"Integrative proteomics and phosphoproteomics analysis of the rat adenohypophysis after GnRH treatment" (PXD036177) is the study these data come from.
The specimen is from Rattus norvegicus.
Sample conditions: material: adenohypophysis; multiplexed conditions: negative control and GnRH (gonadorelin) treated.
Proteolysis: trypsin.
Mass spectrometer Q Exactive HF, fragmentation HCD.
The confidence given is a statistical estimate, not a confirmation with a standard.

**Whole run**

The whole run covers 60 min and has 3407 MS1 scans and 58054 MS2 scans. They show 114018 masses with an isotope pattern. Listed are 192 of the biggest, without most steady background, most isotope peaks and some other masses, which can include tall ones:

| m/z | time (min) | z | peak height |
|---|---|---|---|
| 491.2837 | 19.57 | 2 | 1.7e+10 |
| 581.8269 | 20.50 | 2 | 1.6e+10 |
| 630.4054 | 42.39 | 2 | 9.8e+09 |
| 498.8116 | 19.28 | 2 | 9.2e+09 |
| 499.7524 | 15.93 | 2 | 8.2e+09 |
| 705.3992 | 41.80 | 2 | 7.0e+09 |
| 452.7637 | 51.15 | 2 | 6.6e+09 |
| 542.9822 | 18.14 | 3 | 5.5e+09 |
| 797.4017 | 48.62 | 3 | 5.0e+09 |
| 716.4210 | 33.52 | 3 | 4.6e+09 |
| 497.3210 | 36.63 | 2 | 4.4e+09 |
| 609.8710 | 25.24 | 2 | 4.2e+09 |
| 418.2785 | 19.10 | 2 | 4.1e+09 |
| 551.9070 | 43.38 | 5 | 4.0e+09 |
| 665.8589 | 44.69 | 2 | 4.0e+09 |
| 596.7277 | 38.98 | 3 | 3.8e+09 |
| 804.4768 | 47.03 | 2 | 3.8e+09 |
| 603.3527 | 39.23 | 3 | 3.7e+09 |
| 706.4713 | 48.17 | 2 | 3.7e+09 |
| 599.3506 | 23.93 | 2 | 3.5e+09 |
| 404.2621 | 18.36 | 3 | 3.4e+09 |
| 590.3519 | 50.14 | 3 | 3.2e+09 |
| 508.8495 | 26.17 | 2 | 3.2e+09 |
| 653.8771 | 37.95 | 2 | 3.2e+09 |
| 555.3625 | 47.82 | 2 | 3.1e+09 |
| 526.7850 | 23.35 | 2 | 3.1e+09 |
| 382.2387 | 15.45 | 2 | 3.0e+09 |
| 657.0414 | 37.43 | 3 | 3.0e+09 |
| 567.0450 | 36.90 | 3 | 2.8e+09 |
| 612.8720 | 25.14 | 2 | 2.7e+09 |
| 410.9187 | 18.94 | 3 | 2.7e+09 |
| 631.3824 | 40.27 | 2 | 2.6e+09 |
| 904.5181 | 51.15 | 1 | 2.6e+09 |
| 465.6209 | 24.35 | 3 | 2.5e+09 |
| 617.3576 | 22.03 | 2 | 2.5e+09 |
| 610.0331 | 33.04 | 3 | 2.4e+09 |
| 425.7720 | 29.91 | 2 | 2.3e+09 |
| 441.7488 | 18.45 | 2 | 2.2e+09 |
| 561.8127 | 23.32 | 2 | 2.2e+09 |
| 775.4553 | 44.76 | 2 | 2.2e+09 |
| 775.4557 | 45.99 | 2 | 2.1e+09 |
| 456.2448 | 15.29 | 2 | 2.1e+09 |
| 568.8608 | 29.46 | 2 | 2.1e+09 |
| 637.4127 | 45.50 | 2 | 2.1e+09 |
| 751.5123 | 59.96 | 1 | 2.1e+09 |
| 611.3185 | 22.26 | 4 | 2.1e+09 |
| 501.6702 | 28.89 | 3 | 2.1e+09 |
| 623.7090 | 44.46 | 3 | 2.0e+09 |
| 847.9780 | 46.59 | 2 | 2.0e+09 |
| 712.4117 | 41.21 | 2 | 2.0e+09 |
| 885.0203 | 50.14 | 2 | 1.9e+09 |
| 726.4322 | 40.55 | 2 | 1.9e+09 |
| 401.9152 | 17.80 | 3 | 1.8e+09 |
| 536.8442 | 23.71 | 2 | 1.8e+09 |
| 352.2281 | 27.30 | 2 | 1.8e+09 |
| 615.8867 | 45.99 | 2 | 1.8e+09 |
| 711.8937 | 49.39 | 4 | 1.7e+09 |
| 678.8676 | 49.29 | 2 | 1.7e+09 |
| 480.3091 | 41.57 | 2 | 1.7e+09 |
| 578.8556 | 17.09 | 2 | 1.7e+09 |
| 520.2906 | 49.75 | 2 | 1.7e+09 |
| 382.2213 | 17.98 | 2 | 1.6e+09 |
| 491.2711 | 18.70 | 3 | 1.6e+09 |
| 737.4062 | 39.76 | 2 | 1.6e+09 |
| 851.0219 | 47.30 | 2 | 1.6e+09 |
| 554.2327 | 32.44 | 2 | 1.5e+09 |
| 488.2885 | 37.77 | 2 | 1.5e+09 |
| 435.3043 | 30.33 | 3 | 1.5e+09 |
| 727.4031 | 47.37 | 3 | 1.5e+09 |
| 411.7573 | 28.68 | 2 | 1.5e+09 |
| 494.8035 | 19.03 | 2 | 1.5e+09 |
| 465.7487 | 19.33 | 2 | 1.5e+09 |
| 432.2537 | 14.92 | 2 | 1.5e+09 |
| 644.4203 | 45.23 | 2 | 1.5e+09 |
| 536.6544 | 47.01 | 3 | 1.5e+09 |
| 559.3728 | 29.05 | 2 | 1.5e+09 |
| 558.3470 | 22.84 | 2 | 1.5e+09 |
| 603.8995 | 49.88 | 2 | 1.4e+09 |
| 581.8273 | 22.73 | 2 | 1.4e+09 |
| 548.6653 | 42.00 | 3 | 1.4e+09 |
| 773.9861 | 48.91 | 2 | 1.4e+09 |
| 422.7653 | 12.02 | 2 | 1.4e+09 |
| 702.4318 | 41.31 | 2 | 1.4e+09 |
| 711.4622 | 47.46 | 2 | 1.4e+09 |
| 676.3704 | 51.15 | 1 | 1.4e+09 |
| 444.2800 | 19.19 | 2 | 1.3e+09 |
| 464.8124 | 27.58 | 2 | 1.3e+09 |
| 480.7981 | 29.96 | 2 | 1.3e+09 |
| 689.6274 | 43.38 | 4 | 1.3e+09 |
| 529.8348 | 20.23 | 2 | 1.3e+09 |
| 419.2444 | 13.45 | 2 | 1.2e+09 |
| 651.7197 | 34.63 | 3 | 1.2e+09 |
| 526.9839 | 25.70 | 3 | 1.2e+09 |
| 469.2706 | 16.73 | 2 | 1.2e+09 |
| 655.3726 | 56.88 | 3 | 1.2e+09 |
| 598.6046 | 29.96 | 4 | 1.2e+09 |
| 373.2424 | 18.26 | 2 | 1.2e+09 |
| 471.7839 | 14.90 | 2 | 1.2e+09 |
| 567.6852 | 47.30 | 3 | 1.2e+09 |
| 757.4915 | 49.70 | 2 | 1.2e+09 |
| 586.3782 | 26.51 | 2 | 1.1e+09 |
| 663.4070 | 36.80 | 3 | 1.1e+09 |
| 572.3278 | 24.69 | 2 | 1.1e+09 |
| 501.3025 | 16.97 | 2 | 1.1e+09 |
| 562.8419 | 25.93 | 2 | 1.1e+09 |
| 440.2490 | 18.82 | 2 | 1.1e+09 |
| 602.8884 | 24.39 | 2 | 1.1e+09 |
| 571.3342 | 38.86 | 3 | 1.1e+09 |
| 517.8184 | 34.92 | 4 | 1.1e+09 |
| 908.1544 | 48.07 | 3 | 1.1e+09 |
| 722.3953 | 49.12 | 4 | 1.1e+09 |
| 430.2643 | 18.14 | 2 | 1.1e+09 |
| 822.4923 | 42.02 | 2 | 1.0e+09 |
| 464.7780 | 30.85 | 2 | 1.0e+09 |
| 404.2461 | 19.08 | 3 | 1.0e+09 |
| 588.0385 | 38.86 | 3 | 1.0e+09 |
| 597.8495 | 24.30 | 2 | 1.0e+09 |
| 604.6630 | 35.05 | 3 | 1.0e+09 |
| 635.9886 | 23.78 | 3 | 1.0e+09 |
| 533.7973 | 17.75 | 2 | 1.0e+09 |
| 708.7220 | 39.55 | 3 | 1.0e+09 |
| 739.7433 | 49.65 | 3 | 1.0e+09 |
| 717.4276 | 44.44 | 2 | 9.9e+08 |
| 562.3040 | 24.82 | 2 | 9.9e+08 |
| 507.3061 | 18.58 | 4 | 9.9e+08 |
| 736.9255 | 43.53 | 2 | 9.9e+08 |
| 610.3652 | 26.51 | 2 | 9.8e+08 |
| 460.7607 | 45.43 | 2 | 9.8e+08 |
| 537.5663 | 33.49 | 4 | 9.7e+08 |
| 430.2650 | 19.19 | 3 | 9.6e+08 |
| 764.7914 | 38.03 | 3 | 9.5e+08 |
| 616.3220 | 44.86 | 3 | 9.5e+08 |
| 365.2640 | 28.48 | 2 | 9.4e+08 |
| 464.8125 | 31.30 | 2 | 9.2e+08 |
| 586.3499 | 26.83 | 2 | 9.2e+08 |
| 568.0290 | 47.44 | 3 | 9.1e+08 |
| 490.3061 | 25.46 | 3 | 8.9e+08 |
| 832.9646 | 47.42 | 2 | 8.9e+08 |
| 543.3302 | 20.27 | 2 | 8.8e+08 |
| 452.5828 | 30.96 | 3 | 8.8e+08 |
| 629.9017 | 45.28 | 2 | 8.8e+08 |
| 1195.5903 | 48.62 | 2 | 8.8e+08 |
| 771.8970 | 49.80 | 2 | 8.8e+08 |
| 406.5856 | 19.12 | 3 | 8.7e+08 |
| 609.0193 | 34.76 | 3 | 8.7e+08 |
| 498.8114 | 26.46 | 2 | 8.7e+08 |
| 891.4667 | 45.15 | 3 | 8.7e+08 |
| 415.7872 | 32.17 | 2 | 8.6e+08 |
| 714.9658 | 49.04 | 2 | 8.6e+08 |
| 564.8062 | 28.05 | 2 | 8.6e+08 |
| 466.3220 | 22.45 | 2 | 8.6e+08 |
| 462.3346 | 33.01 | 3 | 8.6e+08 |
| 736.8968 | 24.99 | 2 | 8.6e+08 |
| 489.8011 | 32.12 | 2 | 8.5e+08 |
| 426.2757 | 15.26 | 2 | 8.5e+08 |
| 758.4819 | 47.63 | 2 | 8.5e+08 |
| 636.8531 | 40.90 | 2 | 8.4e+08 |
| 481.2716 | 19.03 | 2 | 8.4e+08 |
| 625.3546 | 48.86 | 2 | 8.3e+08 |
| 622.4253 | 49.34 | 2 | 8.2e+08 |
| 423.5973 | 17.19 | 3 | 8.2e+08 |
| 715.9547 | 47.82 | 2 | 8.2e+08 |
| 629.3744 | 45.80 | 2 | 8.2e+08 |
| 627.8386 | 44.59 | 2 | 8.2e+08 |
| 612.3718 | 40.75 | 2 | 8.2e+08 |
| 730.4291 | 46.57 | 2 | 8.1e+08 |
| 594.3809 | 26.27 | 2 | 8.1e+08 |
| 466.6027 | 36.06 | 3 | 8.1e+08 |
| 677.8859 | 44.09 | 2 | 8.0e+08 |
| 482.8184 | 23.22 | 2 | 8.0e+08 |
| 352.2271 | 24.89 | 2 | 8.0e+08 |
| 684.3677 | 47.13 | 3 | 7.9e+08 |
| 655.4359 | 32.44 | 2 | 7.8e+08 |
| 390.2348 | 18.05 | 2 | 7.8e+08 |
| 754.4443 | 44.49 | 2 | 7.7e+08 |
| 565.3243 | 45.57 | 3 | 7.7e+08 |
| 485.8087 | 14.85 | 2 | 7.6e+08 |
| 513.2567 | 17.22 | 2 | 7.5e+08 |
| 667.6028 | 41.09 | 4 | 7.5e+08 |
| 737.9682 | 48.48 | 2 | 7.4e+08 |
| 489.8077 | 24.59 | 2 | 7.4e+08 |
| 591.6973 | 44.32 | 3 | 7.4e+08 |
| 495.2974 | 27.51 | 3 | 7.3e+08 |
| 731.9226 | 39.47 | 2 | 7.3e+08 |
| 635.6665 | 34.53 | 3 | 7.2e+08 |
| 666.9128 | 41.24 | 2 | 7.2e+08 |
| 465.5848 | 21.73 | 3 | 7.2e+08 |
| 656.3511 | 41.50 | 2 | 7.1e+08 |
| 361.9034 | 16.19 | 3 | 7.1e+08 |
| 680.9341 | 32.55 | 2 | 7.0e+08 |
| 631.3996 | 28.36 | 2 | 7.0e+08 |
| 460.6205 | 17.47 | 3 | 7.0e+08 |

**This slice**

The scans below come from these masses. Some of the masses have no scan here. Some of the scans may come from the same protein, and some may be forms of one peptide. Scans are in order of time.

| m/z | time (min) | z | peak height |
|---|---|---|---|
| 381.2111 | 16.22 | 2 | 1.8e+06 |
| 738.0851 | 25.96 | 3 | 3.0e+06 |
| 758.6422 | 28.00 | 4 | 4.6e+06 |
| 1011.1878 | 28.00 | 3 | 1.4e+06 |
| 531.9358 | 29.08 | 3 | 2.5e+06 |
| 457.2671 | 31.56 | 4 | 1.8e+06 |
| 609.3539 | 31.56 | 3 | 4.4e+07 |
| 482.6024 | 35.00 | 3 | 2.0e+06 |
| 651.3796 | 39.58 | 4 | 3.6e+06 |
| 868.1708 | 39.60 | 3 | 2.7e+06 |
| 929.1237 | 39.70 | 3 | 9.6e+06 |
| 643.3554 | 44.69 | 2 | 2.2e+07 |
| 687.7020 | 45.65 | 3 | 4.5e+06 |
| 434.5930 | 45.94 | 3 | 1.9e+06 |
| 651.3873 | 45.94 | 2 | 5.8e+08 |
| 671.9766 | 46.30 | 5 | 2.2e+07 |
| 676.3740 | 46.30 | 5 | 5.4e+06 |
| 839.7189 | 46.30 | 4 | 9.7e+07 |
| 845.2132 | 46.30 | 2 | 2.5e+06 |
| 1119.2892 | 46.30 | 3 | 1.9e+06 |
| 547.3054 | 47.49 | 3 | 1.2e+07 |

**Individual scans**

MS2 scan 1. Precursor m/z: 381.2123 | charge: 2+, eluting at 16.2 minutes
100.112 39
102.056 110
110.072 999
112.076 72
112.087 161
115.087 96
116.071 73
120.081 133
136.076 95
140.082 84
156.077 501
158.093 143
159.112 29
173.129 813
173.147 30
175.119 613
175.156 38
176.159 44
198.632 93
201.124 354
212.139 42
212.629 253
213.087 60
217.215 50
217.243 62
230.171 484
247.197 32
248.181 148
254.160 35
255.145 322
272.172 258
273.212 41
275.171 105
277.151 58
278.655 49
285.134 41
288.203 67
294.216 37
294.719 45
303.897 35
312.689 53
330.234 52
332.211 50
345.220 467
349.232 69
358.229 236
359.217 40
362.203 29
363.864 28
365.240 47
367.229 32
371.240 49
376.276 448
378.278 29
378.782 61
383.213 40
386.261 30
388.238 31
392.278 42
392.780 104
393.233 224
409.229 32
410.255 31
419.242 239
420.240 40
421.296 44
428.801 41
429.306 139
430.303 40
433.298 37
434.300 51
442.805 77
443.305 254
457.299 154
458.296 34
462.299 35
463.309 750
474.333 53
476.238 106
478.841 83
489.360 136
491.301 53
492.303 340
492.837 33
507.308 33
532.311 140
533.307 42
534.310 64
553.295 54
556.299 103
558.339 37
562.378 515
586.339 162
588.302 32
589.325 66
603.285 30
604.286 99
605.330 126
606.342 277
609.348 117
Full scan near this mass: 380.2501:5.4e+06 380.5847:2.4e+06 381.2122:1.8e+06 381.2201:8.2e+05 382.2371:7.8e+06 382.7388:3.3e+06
Marked peaks: none made
Candidate: none found

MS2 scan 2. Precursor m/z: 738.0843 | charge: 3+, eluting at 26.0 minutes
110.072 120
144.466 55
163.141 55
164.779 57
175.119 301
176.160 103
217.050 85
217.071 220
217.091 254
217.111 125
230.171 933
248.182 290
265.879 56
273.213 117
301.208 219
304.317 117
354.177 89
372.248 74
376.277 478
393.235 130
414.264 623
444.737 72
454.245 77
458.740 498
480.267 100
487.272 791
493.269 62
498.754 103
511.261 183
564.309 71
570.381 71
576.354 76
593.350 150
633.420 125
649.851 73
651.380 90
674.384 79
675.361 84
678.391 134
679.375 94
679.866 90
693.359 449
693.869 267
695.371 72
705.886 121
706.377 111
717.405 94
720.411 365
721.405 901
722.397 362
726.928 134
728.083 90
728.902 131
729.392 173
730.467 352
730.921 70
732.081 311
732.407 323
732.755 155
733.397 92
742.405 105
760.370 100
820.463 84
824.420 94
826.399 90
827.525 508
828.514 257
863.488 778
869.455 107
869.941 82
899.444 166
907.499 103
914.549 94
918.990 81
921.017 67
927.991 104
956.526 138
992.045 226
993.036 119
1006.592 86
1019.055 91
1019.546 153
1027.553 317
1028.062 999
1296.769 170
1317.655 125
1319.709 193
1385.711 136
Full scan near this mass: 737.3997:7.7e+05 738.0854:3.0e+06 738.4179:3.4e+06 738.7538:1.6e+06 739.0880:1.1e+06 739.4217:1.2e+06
Marked peaks:
mz,ion
376.277,y1
633.420,y4
730.467,y5
827.525,y6
414.264,y6++
914.549,y7
1296.769,y11
863.488,y15++
921.017,y16++
956.526,y17++
301.208,b1
372.248,b2
487.272,b3
760.370,b6
458.740,b7++
649.851,b11++
1385.711,b12
693.359,b12++
869.455,b16++
918.990,b17++
899.444,b7-NH3
498.754,b8-NH3++
273.213,a1
732.081,precursor-H2O+++
732.407,precursor-NH3+++
230.171,cleaved tag
Candidate: [TMT6plex]-AADSGERPLATSPPGTVK[TMT6plex]
Match probability: 99%
From: WIZ zinc finger (Wiz, A0A8I5ZPR7)

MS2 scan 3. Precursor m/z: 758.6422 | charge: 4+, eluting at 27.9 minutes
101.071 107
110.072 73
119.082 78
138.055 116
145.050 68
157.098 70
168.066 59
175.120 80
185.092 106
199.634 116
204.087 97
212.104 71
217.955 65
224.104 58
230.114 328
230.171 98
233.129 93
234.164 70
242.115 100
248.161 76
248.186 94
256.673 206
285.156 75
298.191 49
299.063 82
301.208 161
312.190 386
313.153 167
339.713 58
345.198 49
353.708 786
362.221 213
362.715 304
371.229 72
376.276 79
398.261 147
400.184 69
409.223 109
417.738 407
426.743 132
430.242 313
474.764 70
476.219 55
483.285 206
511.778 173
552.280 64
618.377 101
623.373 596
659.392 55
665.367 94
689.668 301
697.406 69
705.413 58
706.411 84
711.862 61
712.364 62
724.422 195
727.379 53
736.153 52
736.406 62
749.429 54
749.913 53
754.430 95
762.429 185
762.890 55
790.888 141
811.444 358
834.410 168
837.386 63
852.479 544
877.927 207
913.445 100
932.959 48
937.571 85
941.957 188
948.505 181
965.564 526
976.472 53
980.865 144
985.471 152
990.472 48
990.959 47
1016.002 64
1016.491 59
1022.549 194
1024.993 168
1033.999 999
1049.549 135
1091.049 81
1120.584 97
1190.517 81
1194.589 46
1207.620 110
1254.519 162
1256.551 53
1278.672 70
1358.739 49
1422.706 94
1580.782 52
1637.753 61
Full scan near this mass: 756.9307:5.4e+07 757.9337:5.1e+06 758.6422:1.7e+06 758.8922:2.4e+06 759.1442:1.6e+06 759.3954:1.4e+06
Marked peaks:
mz,ion
175.120,y1
430.242,y4
697.406,y7
754.430,y8
811.444,y9
948.505,y10
1049.549,y11
1120.584,y12
1207.620,y13
1422.706,y16
711.862,y16++
1580.782,y18
790.888,y18++
834.410,y19++
877.927,y20++
913.445,y21++
941.957,y22++
985.471,y23++
1033.999,y24++
689.668,y24+++
301.208,b1
398.261,b2
623.373,b4
724.422,b5
852.479,b6
965.564,b7
736.406,y8-H2O
552.280,y12-NH3++
932.959,y22-H2O++
976.472,y23-H2O++
1024.993,y24-H2O++
706.411,b5-H2O
937.571,a7
157.098,int PS-CO
185.092,int PS
212.104,int GGP
224.104,int PSG-H2O
230.114,int QT
242.115,int PSG
313.153,int PSGA
400.184,int PSGAS
665.367,int PPQTQL
101.071,Q immonium
110.072,H immonium
230.171,cleaved tag
712.364,y16++ 13C
Candidate: [TMT6plex]-APPQTQLPSGASSGTGSASATHGGGPLPGTR
Match probability: 99%
From: Large proline-rich protein BAG6 (Bag6, Q6MG49)
Probably mixed in: [TMT6plex]-M[Oxidation]GGGGTMNMGDPYGSGGQK[TMT6plex]/3 at m/z 759.36, with y1 376.276, y4 618.377, y5 705.413, y6 762.429, b7 837.386, y8 1022.549, b11 1254.519

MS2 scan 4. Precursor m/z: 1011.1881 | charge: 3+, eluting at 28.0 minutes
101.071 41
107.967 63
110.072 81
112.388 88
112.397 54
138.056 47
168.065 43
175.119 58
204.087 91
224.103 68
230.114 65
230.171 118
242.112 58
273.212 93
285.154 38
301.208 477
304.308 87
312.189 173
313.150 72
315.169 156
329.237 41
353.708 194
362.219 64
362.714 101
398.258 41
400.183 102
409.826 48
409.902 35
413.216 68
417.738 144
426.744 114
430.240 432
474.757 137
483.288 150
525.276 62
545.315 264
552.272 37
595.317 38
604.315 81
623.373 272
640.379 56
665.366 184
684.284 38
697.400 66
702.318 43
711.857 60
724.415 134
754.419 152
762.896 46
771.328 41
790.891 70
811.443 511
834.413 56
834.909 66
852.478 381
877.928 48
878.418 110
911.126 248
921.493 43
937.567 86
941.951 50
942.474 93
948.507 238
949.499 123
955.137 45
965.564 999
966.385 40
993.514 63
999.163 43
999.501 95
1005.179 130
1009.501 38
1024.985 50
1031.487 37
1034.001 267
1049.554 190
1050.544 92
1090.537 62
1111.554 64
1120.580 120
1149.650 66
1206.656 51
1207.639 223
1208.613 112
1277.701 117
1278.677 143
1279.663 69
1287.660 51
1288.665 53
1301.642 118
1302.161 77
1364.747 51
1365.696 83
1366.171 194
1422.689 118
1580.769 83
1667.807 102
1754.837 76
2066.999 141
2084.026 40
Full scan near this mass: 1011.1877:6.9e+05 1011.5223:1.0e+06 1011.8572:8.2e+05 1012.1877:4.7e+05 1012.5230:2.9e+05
Same neutral mass as scan 3, in a different charge state and at about the same time. Recurring here: that scan's y16, y16++, y18, y18++, y19++, y20++, y22++ and y24++.
Marked peaks:
mz,ion
175.119,y1
430.240,y4
640.379,y6
697.400,y7
754.419,y8
811.443,y9
948.507,y10
474.757,y10++
1049.554,y11
525.276,y11++
1120.580,y12
1207.639,y13
604.315,y13++
1278.677,y14
1365.696,y15
1422.689,y16
711.857,y16++
1580.769,y18
790.891,y18++
1667.807,y19
834.413,y19++
1754.837,y20
877.928,y20++
941.951,y22++
2066.999,y24
1034.001,y24++
1090.537,y25++
1366.171,y30++
301.208,b1
398.258,b2
623.373,b4
724.415,b5
852.478,b6
965.564,b7
1149.650,b9
1206.656,b10
1277.701,b11
1364.747,b12
2084.026,b21
1301.642,b27++
413.216,y4-NH3
552.272,y12-NH3++
595.317,y13-H2O++
1024.985,y24-H2O++
273.212,a1
937.567,a7
1005.179,precursor-H2O+++
224.103,int PSG-H2O
230.114,int QT
242.112,int PSG
313.150,int PSGA
400.183,int PSGAS
665.366,int PPQTQL
101.071,Q immonium
110.072,H immonium
230.171,cleaved tag
834.909,y19++ 13C
Candidate: [TMT6plex]-APPQTQLPSGASSGTGSASATHGGGPLPGTR
Match probability: 99%
From: Large proline-rich protein BAG6 (Bag6, Q6MG49)

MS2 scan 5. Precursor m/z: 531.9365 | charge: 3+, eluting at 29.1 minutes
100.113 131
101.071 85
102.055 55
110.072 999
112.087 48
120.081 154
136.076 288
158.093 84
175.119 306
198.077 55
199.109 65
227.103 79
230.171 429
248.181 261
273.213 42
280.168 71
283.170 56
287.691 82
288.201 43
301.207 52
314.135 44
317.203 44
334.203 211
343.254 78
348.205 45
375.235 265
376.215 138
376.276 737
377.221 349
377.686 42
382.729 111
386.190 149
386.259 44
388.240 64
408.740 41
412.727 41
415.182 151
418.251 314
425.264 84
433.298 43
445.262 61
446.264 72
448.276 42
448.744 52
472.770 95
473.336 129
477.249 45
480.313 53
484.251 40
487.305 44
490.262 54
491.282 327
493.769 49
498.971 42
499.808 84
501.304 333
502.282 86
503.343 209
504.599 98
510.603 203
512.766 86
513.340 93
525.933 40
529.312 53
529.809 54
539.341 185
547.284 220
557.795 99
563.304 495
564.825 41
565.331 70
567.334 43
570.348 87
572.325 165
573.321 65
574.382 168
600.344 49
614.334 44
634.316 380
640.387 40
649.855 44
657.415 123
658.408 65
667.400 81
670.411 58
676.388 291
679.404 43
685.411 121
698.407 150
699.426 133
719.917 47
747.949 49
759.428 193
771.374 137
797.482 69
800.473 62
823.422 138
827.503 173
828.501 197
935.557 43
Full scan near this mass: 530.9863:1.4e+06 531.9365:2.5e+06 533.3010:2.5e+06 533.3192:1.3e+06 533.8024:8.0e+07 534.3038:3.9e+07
Marked peaks:
mz,ion
175.119,y1
288.201,y2
375.235,y3
490.262,y4
547.284,y5
634.316,y6
771.374,y7
386.190,y7++
301.207,b1
448.276,b2
563.304,b3
676.388,b4
823.422,b5
158.093,y1-NH3
759.428,b5-CH4SO
273.213,a1
510.603,precursor-CH4SO+++
525.933,precursor-H2O+++
110.072,H immonium
112.087,R-NH3 immonium
120.081,F immonium
230.171,cleaved tag
Candidate: [TMT6plex]-AFDLM[Oxidation]HSGN[Deamidated]SIR
Match probability: 98%
From: Alcohol dehydrogenase class-3 (Adh5, P12711)

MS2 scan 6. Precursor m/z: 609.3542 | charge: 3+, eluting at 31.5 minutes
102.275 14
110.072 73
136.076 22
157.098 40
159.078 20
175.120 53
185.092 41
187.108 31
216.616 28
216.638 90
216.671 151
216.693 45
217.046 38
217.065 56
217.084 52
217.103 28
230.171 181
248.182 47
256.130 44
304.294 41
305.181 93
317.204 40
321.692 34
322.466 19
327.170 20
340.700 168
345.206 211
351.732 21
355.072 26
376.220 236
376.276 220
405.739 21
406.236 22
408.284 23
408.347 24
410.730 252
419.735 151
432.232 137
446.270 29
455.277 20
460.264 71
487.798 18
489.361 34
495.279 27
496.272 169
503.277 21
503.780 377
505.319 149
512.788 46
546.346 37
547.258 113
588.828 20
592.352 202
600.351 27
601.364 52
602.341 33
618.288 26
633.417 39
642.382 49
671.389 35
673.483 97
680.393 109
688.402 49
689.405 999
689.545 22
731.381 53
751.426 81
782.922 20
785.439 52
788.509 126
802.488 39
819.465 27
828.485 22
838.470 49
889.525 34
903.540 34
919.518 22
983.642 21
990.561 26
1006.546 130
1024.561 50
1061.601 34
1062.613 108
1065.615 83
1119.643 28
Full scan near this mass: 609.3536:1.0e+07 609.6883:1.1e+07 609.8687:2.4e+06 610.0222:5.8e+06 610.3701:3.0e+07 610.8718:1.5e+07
Marked peaks:
mz,ion
376.276,y1
505.319,y2
592.352,y3
689.405,y4
345.206,y4++
802.488,y5
889.525,y6
496.272,b2
305.181,b3++
680.393,b4
340.700,b4++
751.426,b5
376.220,b5++
838.470,b6
419.735,b6++
1024.561,b8
512.788,b8++
671.389,y4-H2O
600.351,y10-H2O++
410.730,b6-H2O++
919.518,b7-H2O
460.264,b7-H2O++
1006.546,b8-H2O
503.780,b8-H2O++
1119.643,b9-H2O
157.098,int PS-CO
159.078,int AS
185.092,int PS
187.108,int SV
217.084,int SE
110.072,H immonium
230.171,cleaved tag
Candidate: [TMT6plex]-EHIAASVSIPSEK[TMT6plex]
Match probability: 99%
From: Large proline-rich protein BAG6 (Bag6, Q6MG49)

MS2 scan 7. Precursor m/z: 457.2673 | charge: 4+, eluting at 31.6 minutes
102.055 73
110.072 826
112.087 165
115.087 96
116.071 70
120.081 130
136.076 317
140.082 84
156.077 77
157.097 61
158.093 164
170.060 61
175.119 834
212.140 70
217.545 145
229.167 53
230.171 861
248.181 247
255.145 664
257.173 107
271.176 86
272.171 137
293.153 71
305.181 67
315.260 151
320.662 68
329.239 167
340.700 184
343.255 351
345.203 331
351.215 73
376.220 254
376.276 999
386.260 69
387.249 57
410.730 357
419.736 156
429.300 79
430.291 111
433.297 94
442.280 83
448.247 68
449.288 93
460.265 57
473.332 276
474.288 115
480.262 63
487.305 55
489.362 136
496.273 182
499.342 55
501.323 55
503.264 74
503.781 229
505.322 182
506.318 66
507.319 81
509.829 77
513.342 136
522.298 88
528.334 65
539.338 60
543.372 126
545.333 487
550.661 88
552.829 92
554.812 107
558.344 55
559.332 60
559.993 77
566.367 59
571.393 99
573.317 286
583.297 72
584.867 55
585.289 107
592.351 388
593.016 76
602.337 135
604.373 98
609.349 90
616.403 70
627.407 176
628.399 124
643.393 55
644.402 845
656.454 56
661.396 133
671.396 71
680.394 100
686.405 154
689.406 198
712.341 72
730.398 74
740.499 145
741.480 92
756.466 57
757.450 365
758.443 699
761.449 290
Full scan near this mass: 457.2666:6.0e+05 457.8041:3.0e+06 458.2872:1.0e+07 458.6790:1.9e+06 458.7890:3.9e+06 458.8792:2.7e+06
Same neutral mass as scan 6, in a different charge state and at about the same time. Recurring here: that scan's b4++, b5++, b6++, y1, y2, y3, y4 and y4++.
Marked peaks:
mz,ion
376.276,y1
505.322,y2
592.351,y3
689.406,y4
345.203,y4++
496.273,b2
609.349,b3
305.181,b3++
680.394,b4
340.700,b4++
376.220,b5++
419.736,b6++
487.305,y2-H2O
671.396,y4-H2O
410.730,b6-H2O++
460.265,b7-H2O++
503.781,b8-H2O++
102.055,E immonium
110.072,H immonium
230.171,cleaved tag
Candidate: [TMT6plex]-EHIAASVSIPSEK[TMT6plex]
Match probability: 99%
From: Large proline-rich protein BAG6 (Bag6, Q6MG49)

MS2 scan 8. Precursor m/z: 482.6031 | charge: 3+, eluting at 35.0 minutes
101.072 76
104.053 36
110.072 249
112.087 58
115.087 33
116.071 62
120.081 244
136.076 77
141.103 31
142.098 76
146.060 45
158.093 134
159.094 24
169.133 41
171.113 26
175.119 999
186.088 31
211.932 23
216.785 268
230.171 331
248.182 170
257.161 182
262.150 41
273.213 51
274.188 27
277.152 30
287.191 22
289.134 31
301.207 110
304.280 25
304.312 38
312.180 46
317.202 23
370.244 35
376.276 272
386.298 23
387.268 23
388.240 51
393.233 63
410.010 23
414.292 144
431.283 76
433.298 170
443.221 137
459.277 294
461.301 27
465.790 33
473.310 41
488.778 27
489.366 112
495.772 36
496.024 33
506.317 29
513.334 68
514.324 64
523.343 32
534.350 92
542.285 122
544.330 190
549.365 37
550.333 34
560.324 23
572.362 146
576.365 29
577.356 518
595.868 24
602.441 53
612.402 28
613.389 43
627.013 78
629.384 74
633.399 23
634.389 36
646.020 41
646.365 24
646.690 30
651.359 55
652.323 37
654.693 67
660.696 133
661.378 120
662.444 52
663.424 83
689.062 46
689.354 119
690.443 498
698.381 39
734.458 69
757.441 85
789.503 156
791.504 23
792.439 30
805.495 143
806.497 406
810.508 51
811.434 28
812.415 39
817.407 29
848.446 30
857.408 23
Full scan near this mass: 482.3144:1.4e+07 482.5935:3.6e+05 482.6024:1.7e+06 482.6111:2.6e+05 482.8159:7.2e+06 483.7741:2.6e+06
Marked peaks:
mz,ion
175.119,y1
312.180,y2
443.221,y3
542.285,y4
689.354,y5
817.407,y6
317.202,b1
388.240,b2
459.277,b3
572.362,b4
629.384,b5
757.441,b6
158.093,y1-NH3
857.408,y7-NH3
431.283,a3
101.072,Q immonium
104.053,M immonium
110.072,H immonium
112.087,R-NH3 immonium
120.081,F immonium
230.171,cleaved tag
Candidate: [TMT6plex]-SAALGQFVMHR
Match probability: 99%
From: Probable phospholipid-transporting ATPase IIB (Atp9b, D4ABB8)

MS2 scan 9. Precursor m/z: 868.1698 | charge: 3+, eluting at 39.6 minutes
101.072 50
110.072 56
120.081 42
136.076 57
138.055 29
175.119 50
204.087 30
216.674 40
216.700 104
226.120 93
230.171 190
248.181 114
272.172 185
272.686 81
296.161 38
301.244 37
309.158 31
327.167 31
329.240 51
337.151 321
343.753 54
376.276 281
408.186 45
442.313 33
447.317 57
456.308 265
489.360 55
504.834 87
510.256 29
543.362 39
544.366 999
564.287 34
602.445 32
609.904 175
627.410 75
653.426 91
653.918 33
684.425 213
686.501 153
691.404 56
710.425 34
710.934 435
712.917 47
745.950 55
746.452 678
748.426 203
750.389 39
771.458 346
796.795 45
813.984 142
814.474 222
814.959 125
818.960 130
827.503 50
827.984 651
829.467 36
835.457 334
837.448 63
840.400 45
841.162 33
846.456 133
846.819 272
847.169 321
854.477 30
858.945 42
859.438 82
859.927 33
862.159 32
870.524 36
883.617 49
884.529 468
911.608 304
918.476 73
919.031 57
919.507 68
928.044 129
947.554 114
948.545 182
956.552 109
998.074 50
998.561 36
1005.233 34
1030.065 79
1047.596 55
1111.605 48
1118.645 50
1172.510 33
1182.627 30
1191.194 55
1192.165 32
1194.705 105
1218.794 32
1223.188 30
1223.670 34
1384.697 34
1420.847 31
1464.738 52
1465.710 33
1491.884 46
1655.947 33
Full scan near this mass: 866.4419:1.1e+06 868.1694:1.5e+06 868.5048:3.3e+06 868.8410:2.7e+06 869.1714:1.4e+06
Marked peaks:
mz,ion
376.276,y1
447.317,y2
544.366,y3
272.686,y3++
691.404,y4
748.426,y5
835.457,y6
948.545,y7
1111.605,y8
1182.627,y9
1384.697,y11
846.456,y14++
329.240,b1
686.501,b2
343.753,b2++
911.608,b4
456.308,b4++
504.834,b5++
1218.794,b7
609.904,b7++
653.426,b8++
1420.847,b9
710.934,b9++
1491.884,b10
746.452,b10++
827.984,b11++
884.529,b12++
928.044,b13++
956.552,b14++
1030.065,b15++
684.425,y5-CH4SO
771.458,y6-CH4SO
1118.645,y9-CH4SO
837.448,y14-H2O++
919.031,b13-H2O++
947.554,b14-H2O++
301.244,a1
883.617,a4
862.159,precursor-H2O+++
226.120,int PQ
510.256,int PPLSD
101.072,Q immonium
136.076,Y immonium
230.171,cleaved tag
Candidate: [TMT6plex]-VK[TMT6plex]PQPPLSDAYLSGM[Oxidation]PAK[TMT6plex]
Match probability: 99%
From: Large proline-rich protein BAG6 (Bag6, Q6MG49)

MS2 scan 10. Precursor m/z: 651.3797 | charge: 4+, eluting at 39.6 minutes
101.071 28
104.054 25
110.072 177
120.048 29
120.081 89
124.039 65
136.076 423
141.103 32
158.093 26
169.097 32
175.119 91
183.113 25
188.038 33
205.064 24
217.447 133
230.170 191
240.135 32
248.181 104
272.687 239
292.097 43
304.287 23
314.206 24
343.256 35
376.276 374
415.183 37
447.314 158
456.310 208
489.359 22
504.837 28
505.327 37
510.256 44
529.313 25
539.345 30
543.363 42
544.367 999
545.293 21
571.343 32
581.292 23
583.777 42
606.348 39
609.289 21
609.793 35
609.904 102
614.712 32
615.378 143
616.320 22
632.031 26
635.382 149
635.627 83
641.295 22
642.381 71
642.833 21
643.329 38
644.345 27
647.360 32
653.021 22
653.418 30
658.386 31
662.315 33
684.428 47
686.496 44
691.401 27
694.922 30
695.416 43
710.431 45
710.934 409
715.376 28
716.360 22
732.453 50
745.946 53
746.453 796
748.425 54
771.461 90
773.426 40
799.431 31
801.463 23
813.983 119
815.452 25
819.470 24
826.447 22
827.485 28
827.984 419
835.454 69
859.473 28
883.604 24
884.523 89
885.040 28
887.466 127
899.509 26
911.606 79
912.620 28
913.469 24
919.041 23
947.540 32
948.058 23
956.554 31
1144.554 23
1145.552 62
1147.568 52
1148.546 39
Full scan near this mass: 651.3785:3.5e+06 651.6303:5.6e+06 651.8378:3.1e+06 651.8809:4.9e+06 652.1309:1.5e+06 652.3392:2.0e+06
Same neutral mass as scan 9, at another charge and at about the same time. The peaks in common include scan 9's b14++, y1, y2, y3, y3++, y4, y5 and y6.
Marked peaks:
mz,ion
376.276,y1
447.314,y2
544.367,y3
272.687,y3++
691.401,y4
748.425,y5
835.454,y6
686.496,b2
911.606,b4
456.310,b4++
504.837,b5++
609.904,b7++
653.418,b8++
710.934,b9++
746.453,b10++
827.984,b11++
884.523,b12++
956.554,b14++
684.428,y5-CH4SO
771.461,y6-CH4SO
819.470,b11-NH3++
919.041,b13-H2O++
947.540,b14-H2O++
635.382,precursor-CH4SO++++
141.103,int PA-CO
169.097,int PA
205.064,int GM[Oxidation]
292.097,int SGM[Oxidation]
510.256,int PPLSD
581.292,int PPLSDA
101.071,Q immonium
104.054,M immonium
136.076,Y immonium
230.170,cleaved tag
Candidate: [TMT6plex]-VK[TMT6plex]PQPPLSDAYLSGM[Oxidation]PAK[TMT6plex]
Match probability: 99%
From: Large proline-rich protein BAG6 (Bag6, Q6MG49)

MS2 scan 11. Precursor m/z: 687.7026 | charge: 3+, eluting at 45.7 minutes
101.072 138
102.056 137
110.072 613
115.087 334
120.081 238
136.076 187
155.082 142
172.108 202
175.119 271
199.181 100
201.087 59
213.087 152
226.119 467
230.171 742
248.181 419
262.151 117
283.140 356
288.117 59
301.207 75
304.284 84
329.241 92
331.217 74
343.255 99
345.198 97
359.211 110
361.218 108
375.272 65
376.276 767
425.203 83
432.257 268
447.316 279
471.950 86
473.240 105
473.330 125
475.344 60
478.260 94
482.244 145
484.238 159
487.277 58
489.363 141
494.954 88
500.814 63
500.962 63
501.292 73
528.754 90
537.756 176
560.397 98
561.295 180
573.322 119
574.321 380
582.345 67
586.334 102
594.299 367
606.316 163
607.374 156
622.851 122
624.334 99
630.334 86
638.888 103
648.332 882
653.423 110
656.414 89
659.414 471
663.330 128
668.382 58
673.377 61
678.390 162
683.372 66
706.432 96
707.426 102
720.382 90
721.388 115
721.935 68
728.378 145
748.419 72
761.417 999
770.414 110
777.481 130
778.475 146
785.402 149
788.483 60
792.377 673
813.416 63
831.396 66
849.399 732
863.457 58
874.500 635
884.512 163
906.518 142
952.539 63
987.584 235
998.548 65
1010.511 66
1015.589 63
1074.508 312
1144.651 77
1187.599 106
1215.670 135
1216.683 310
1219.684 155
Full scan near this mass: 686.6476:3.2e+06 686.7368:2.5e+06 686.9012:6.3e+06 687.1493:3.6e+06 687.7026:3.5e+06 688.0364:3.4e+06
Marked peaks:
mz,ion
175.119,y1
262.151,y2
361.218,y3
432.257,y4
561.295,y5
648.332,y6
761.417,y7
874.500,y8
987.584,y9
331.217,b1
606.316,b3
663.330,b4
792.377,b5
849.399,b6
1074.508,b8
1187.599,b9
172.108,y3-H2O++
728.378,b5-CH4SO
785.402,b6-CH4SO
1010.511,b8-CH4SO
283.140,int GPQ
101.072,Q immonium
102.056,E immonium
230.171,cleaved tag
Candidate: [TMT6plex]-TM[Oxidation]QGEGPQLLLSEAVSR
Match probability: 99%
From: Large proline-rich protein BAG6 (Bag6, Q6MG49)

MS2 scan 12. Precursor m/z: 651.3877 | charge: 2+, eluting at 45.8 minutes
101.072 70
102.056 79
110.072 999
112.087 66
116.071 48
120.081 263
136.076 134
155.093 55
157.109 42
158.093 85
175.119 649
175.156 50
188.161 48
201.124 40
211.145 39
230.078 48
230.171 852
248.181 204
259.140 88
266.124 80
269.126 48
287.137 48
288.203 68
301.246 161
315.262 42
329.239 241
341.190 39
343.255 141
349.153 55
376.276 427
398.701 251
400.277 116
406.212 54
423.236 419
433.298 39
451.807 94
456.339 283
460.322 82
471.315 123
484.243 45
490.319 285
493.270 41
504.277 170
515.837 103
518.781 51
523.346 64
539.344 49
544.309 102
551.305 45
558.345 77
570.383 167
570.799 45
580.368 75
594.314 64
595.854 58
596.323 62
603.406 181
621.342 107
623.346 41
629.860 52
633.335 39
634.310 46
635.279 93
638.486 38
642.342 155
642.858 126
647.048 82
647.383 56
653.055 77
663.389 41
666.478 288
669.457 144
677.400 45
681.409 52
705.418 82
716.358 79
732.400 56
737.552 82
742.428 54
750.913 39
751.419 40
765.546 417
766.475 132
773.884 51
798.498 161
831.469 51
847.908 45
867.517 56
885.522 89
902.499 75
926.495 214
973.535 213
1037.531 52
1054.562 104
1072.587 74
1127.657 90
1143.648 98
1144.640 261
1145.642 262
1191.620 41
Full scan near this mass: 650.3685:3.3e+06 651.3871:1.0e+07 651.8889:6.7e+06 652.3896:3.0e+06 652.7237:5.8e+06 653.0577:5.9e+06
Marked peaks:
mz,ion
175.119,y1
504.277,y4
732.400,y6
831.469,y7
902.499,y8
973.535,y9
329.239,b1
400.277,b2
471.315,b3
570.383,b4
669.457,b5
798.498,b6
885.522,b7
1127.657,b9
157.109,y1-H2O
158.093,y1-NH3
287.137,y2-NH3
867.517,b7-H2O
301.246,a1
102.056,E immonium
112.087,R-NH3 immonium
230.171,cleaved tag
Candidate: [TMT6plex]-VAAVVESLER
Match probability: 99%
From: Probable phospholipid-transporting ATPase IIB (Atp9b, D4ABB8)

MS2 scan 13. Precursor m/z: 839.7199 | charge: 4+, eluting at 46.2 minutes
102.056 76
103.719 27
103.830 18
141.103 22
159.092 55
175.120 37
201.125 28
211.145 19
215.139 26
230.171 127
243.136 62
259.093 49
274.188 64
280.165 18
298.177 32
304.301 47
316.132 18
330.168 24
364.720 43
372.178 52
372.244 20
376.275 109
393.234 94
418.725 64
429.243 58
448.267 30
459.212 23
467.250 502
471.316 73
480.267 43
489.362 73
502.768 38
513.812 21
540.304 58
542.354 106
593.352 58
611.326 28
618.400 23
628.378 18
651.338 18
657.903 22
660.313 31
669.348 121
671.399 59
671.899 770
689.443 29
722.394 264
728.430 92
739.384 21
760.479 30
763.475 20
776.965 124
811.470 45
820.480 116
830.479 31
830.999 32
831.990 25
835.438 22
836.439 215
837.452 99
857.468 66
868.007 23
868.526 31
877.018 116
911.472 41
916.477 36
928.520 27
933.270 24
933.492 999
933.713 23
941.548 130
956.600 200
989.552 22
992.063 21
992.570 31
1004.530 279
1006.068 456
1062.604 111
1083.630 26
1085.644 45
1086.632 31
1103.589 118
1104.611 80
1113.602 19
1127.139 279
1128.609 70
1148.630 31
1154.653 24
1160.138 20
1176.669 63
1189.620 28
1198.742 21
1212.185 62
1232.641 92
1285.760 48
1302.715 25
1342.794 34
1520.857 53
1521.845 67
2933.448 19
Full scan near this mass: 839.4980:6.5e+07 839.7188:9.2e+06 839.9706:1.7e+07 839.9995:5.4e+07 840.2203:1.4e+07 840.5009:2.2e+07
Marked peaks:
mz,ion
175.120,y1
274.188,y2
611.326,y5
739.384,y6
836.439,y7
418.725,y7++
933.492,y8
467.250,y8++
1004.530,y9
502.768,y9++
1103.589,y10
1232.641,y11
372.244,b2
471.316,b3
542.354,b4
728.430,b5
857.468,b6
928.520,b7
1342.794,b9
671.899,b9++
776.965,b11++
820.480,b12++
877.018,b13++
941.548,b14++
1006.068,b15++
1062.604,b16++
1127.139,b17++
1176.669,b18++
1212.185,b19++
916.477,y8-NH3
811.470,b12-H2O++
201.125,int LS
211.145,int PL
215.139,int IE-CO
243.136,int IE
259.093,int EE
280.165,int PLS-H2O
298.177,int PLS
316.132,int WE
330.168,int SIE
372.178,int IEE
459.212,int SIEE
540.304,int PLSIE
660.313,int PPQAHE
669.348,int PLSIEE
102.056,E immonium
159.092,W immonium
230.171,cleaved tag
Candidate: [TMT6plex]-AAVAWEAGK[TMT6plex]PLSIEEIEVAPPQAHEVR
Match probability: 99%
From: Alcohol dehydrogenase class-3 (Adh5, P12711)
Probably mixed in: [TMT6plex]-YSLEPVAAELK[TMT6plex]/2 at m/z 839.50, with y1 376.275, b2 480.267, y2 489.362, b3 593.352, y3 618.400, y4 689.443, b4 722.394, y5 760.479, y7 956.600, b7 989.552, y8 1085.644, y10 1285.760, b10 1302.715

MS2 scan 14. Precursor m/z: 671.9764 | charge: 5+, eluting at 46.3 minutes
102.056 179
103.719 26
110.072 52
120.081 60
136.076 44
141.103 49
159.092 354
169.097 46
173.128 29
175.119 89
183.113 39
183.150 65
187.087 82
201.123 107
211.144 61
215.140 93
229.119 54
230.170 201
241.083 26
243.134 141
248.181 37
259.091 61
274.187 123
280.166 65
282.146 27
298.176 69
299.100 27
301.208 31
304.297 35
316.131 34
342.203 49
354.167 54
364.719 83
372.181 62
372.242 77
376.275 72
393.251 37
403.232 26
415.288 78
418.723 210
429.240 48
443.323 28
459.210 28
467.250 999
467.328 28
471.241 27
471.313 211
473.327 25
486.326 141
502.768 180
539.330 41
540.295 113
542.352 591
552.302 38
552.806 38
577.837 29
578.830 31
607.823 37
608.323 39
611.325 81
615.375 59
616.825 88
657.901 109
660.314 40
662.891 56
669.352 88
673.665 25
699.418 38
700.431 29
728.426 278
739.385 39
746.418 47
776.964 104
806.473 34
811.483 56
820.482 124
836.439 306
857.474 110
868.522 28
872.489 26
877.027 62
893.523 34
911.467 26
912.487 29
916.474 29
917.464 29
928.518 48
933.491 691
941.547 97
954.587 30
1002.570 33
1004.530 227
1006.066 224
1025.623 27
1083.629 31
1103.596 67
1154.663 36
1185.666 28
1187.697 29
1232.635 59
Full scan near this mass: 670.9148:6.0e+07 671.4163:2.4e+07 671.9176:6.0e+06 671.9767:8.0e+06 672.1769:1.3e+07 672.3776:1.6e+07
The same neutral mass as scan 13, at another charge and at about the same time. Shared peaks include that scan's y7, y7++, y8, y8++, y9, y9++, y10 and y11.
Marked peaks:
mz,ion
175.119,y1
274.187,y2
403.232,y3
540.295,y4
611.325,y5
739.385,y6
836.439,y7
418.723,y7++
933.491,y8
467.250,y8++
1004.530,y9
502.768,y9++
1103.596,y10
552.302,y10++
1232.635,y11
616.825,y11++
301.208,b1
372.242,b2
471.313,b3
542.352,b4
728.426,b5
857.474,b6
928.518,b7
776.964,b11++
820.482,b12++
877.027,b13++
941.547,b14++
1006.066,b15++
916.474,y8-NH3
607.823,y11-H2O++
662.891,b9-H2O++
811.483,b12-H2O++
443.323,a3
700.431,a5
141.103,int AP-CO
169.097,int AP
173.128,int LS-CO
183.113,int LS-H2O
183.150,int PL-CO
201.123,int LS
211.144,int PL
215.140,int IE-CO
229.119,int EV
241.083,int EE-H2O
243.134,int IE
259.091,int EE
280.166,int PLS-H2O
298.176,int PLS
316.131,int WE
342.203,int IEV
415.288,int GK[TMT6plex]
459.210,int SIEE
486.326,int AGK[TMT6plex]
660.314,int PPQAHE
102.056,E immonium
110.072,H immonium
159.092,W immonium
230.170,cleaved tag
552.806,y10++ 13C
608.323,y11-H2O++ 13C
Candidate: [TMT6plex]-AAVAWEAGK[TMT6plex]PLSIEEIEVAPPQAHEVR
Match probability: 99%
From: Alcohol dehydrogenase class-3 (Adh5, P12711)

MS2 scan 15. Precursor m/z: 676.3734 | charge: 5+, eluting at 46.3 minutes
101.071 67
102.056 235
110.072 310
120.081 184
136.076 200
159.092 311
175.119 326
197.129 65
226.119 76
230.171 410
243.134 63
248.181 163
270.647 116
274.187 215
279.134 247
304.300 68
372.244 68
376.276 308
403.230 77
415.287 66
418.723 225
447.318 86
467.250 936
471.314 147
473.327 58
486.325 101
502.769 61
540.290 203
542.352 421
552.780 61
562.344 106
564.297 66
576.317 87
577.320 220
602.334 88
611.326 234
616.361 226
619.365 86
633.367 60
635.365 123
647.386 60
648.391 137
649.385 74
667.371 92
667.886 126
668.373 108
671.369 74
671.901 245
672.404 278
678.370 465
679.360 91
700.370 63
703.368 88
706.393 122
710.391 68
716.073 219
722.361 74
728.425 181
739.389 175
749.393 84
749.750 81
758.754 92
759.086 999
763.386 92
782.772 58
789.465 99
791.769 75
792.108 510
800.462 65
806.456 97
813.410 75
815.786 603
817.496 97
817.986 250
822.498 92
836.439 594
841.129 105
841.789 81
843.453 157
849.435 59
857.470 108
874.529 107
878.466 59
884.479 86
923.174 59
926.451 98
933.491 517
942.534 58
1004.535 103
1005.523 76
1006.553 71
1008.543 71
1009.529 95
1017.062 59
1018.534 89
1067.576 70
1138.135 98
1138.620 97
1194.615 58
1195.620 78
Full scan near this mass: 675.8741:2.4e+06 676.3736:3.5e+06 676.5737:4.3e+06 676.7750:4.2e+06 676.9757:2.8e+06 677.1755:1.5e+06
Compared with scan 13, the neutral mass is about 21.98 Da heavier. Recurring here: scan 13's y5, y6, y7, y7++, y8, y8++, y9 and y9++. Moved by the same mass, divided by the ion's charge: that scan's b15++ to 1017.062, b17++ to 1138.135.
Marked peaks:
mz,ion
175.119,y1
274.187,y2
403.230,y3
540.290,y4
270.647,y4++
611.326,y5
739.389,y6
836.439,y7
418.723,y7++
933.491,y8
467.250,y8++
1004.535,y9
502.769,y9++
813.410,y14++
1018.534,y18++
679.360,y18+++
841.129,y21+++
372.244,b2
471.314,b3
542.352,b4
728.425,b5
857.470,b6
671.901,b9++
1017.062,b15++
1138.135,b17++
722.361,y6-NH3
1009.529,y18-H2O++
1008.543,b15-NH3++
486.325,int AGK[TMT6plex]
101.071,Q immonium
102.056,E immonium
110.072,H immonium
159.092,W immonium
230.171,cleaved tag
672.404,b9++ 13C
Candidate: [TMT6plex]-AAVAWEAGK[TMT6plex]PLSIEEIEVAPPQAHEVR, carrying a sodium ion in place of a proton (+21.982 Da) at an undetermined site
Match probability: 90%
From: Alcohol dehydrogenase class-3 (Adh5, P12711)

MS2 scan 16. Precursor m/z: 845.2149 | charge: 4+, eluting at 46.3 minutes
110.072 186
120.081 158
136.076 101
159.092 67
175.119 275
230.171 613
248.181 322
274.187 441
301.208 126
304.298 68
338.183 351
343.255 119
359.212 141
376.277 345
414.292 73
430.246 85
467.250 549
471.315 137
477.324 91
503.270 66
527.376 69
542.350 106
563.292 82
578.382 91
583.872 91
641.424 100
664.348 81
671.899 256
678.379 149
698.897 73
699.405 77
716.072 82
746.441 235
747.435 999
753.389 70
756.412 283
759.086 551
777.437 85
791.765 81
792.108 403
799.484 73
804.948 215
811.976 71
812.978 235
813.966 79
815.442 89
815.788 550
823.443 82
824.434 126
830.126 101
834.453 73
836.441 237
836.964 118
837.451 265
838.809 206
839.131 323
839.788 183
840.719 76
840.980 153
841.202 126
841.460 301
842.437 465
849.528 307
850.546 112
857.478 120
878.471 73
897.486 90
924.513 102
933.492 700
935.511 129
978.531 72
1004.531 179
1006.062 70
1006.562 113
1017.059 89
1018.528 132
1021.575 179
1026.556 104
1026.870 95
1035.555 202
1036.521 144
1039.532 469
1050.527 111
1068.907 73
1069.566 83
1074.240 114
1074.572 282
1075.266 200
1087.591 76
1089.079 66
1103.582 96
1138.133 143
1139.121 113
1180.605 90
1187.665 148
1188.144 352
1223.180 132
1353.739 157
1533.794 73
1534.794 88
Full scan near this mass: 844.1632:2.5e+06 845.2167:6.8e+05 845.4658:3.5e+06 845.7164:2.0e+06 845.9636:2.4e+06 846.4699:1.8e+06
Marked peaks:
mz,ion
175.119,y1
274.187,y2
836.441,y7
933.492,y8
467.250,y8++
1004.531,y9
1018.528,y18++
1026.556,y26+++
301.208,b1
471.315,b3
542.350,b4
857.478,b6
671.899,b9++
1006.062,b15++
1138.133,b17++
1187.665,b18++
1223.180,b19++
1035.555,b25+++
1188.144,y19-H2O++
811.976,b12-NH3++
840.719,precursor-H2O++++
110.072,H immonium
159.092,W immonium
230.171,cleaved tag
1006.562,b15++ 13C
Candidate: [TMT6plex]-AAVAWEAGK[TMT6plex]PLSIEEIEVAPPQAHEVR with a sodium ion in place of a proton (+21.982 Da); the site is not settled
Match probability: 40%
From: Alcohol dehydrogenase class-3 (Adh5, P12711), if the peptide is right

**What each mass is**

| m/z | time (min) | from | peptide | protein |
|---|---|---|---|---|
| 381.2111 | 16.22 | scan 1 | not assigned | - |
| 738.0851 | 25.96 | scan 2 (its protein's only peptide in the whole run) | [TMT6plex]-AADSGERPLATSPPGTVK[TMT6plex] | Wiz (rests on one peptide) |
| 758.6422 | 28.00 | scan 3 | [TMT6plex]-APPQTQLPSGASSGTGSASATHGGGPLPGTR | Bag6 |
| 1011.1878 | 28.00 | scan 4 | [TMT6plex]-APPQTQLPSGASSGTGSASATHGGGPLPGTR | Bag6 |
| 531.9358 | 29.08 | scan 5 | [TMT6plex]-AFDLM[Oxidation]HSGN[Deamidated]SIR | Adh5 |
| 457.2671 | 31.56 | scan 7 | [TMT6plex]-EHIAASVSIPSEK[TMT6plex] | Bag6 |
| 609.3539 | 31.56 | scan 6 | [TMT6plex]-EHIAASVSIPSEK[TMT6plex] | Bag6 |
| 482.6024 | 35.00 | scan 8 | [TMT6plex]-SAALGQFVMHR | Atp9b |
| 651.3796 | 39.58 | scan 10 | [TMT6plex]-VK[TMT6plex]PQPPLSDAYLSGM[Oxidation]PAK[TMT6plex] | Bag6 |
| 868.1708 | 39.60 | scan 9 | [TMT6plex]-VK[TMT6plex]PQPPLSDAYLSGM[Oxidation]PAK[TMT6plex] | Bag6 |
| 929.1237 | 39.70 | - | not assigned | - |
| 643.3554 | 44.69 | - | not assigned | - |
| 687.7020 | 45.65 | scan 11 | [TMT6plex]-TM[Oxidation]QGEGPQLLLSEAVSR | Bag6 |
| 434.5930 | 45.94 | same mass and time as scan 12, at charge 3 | [TMT6plex]-VAAVVESLER | Atp9b |
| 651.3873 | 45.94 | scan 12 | [TMT6plex]-VAAVVESLER | Atp9b |
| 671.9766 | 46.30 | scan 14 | [TMT6plex]-AAVAWEAGK[TMT6plex]PLSIEEIEVAPPQAHEVR | Adh5 |
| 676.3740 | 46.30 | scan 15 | [TMT6plex]-AAVAWEAGK[TMT6plex]PLSIEEIEVAPPQAHEVR with a sodium ion in place of a proton (+21.982 Da) (unlocalised) | Adh5 |
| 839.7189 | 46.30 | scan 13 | [TMT6plex]-AAVAWEAGK[TMT6plex]PLSIEEIEVAPPQAHEVR | Adh5 |
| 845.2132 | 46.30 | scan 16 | [TMT6plex]-AAVAWEAGK[TMT6plex]PLSIEEIEVAPPQAHEVR, carrying a sodium ion in place of a proton (+21.982 Da) at an undetermined site (only a guess) | Adh5, if the peptide is right |
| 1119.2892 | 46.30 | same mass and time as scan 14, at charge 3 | [TMT6plex]-AAVAWEAGK[TMT6plex]PLSIEEIEVAPPQAHEVR | Adh5 |
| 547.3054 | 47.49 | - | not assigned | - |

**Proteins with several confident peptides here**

- Scans 3, 4, 6, 7, 9, 10 and 11: 4 peptides of Large proline-rich protein BAG6 (Bag6, Q6MG49). These scans cover residues 44-56, 88-118, 1046-1063 and 1067-1083 of its 1146 residues.
- Scans 5, 13, 14 and 15: 2 peptides of Alcohol dehydrogenase class-3 (Adh5, P12711). These scans cover residues 10-36 and 358-369 of its 374 residues. Scan 16 may belong here too.
- Scans 8 and 12: 2 peptides of Probable phospholipid-transporting ATPase IIB (Atp9b, D4ABB8). These scans cover residues 721-730 and 928-938 of its 1147 residues.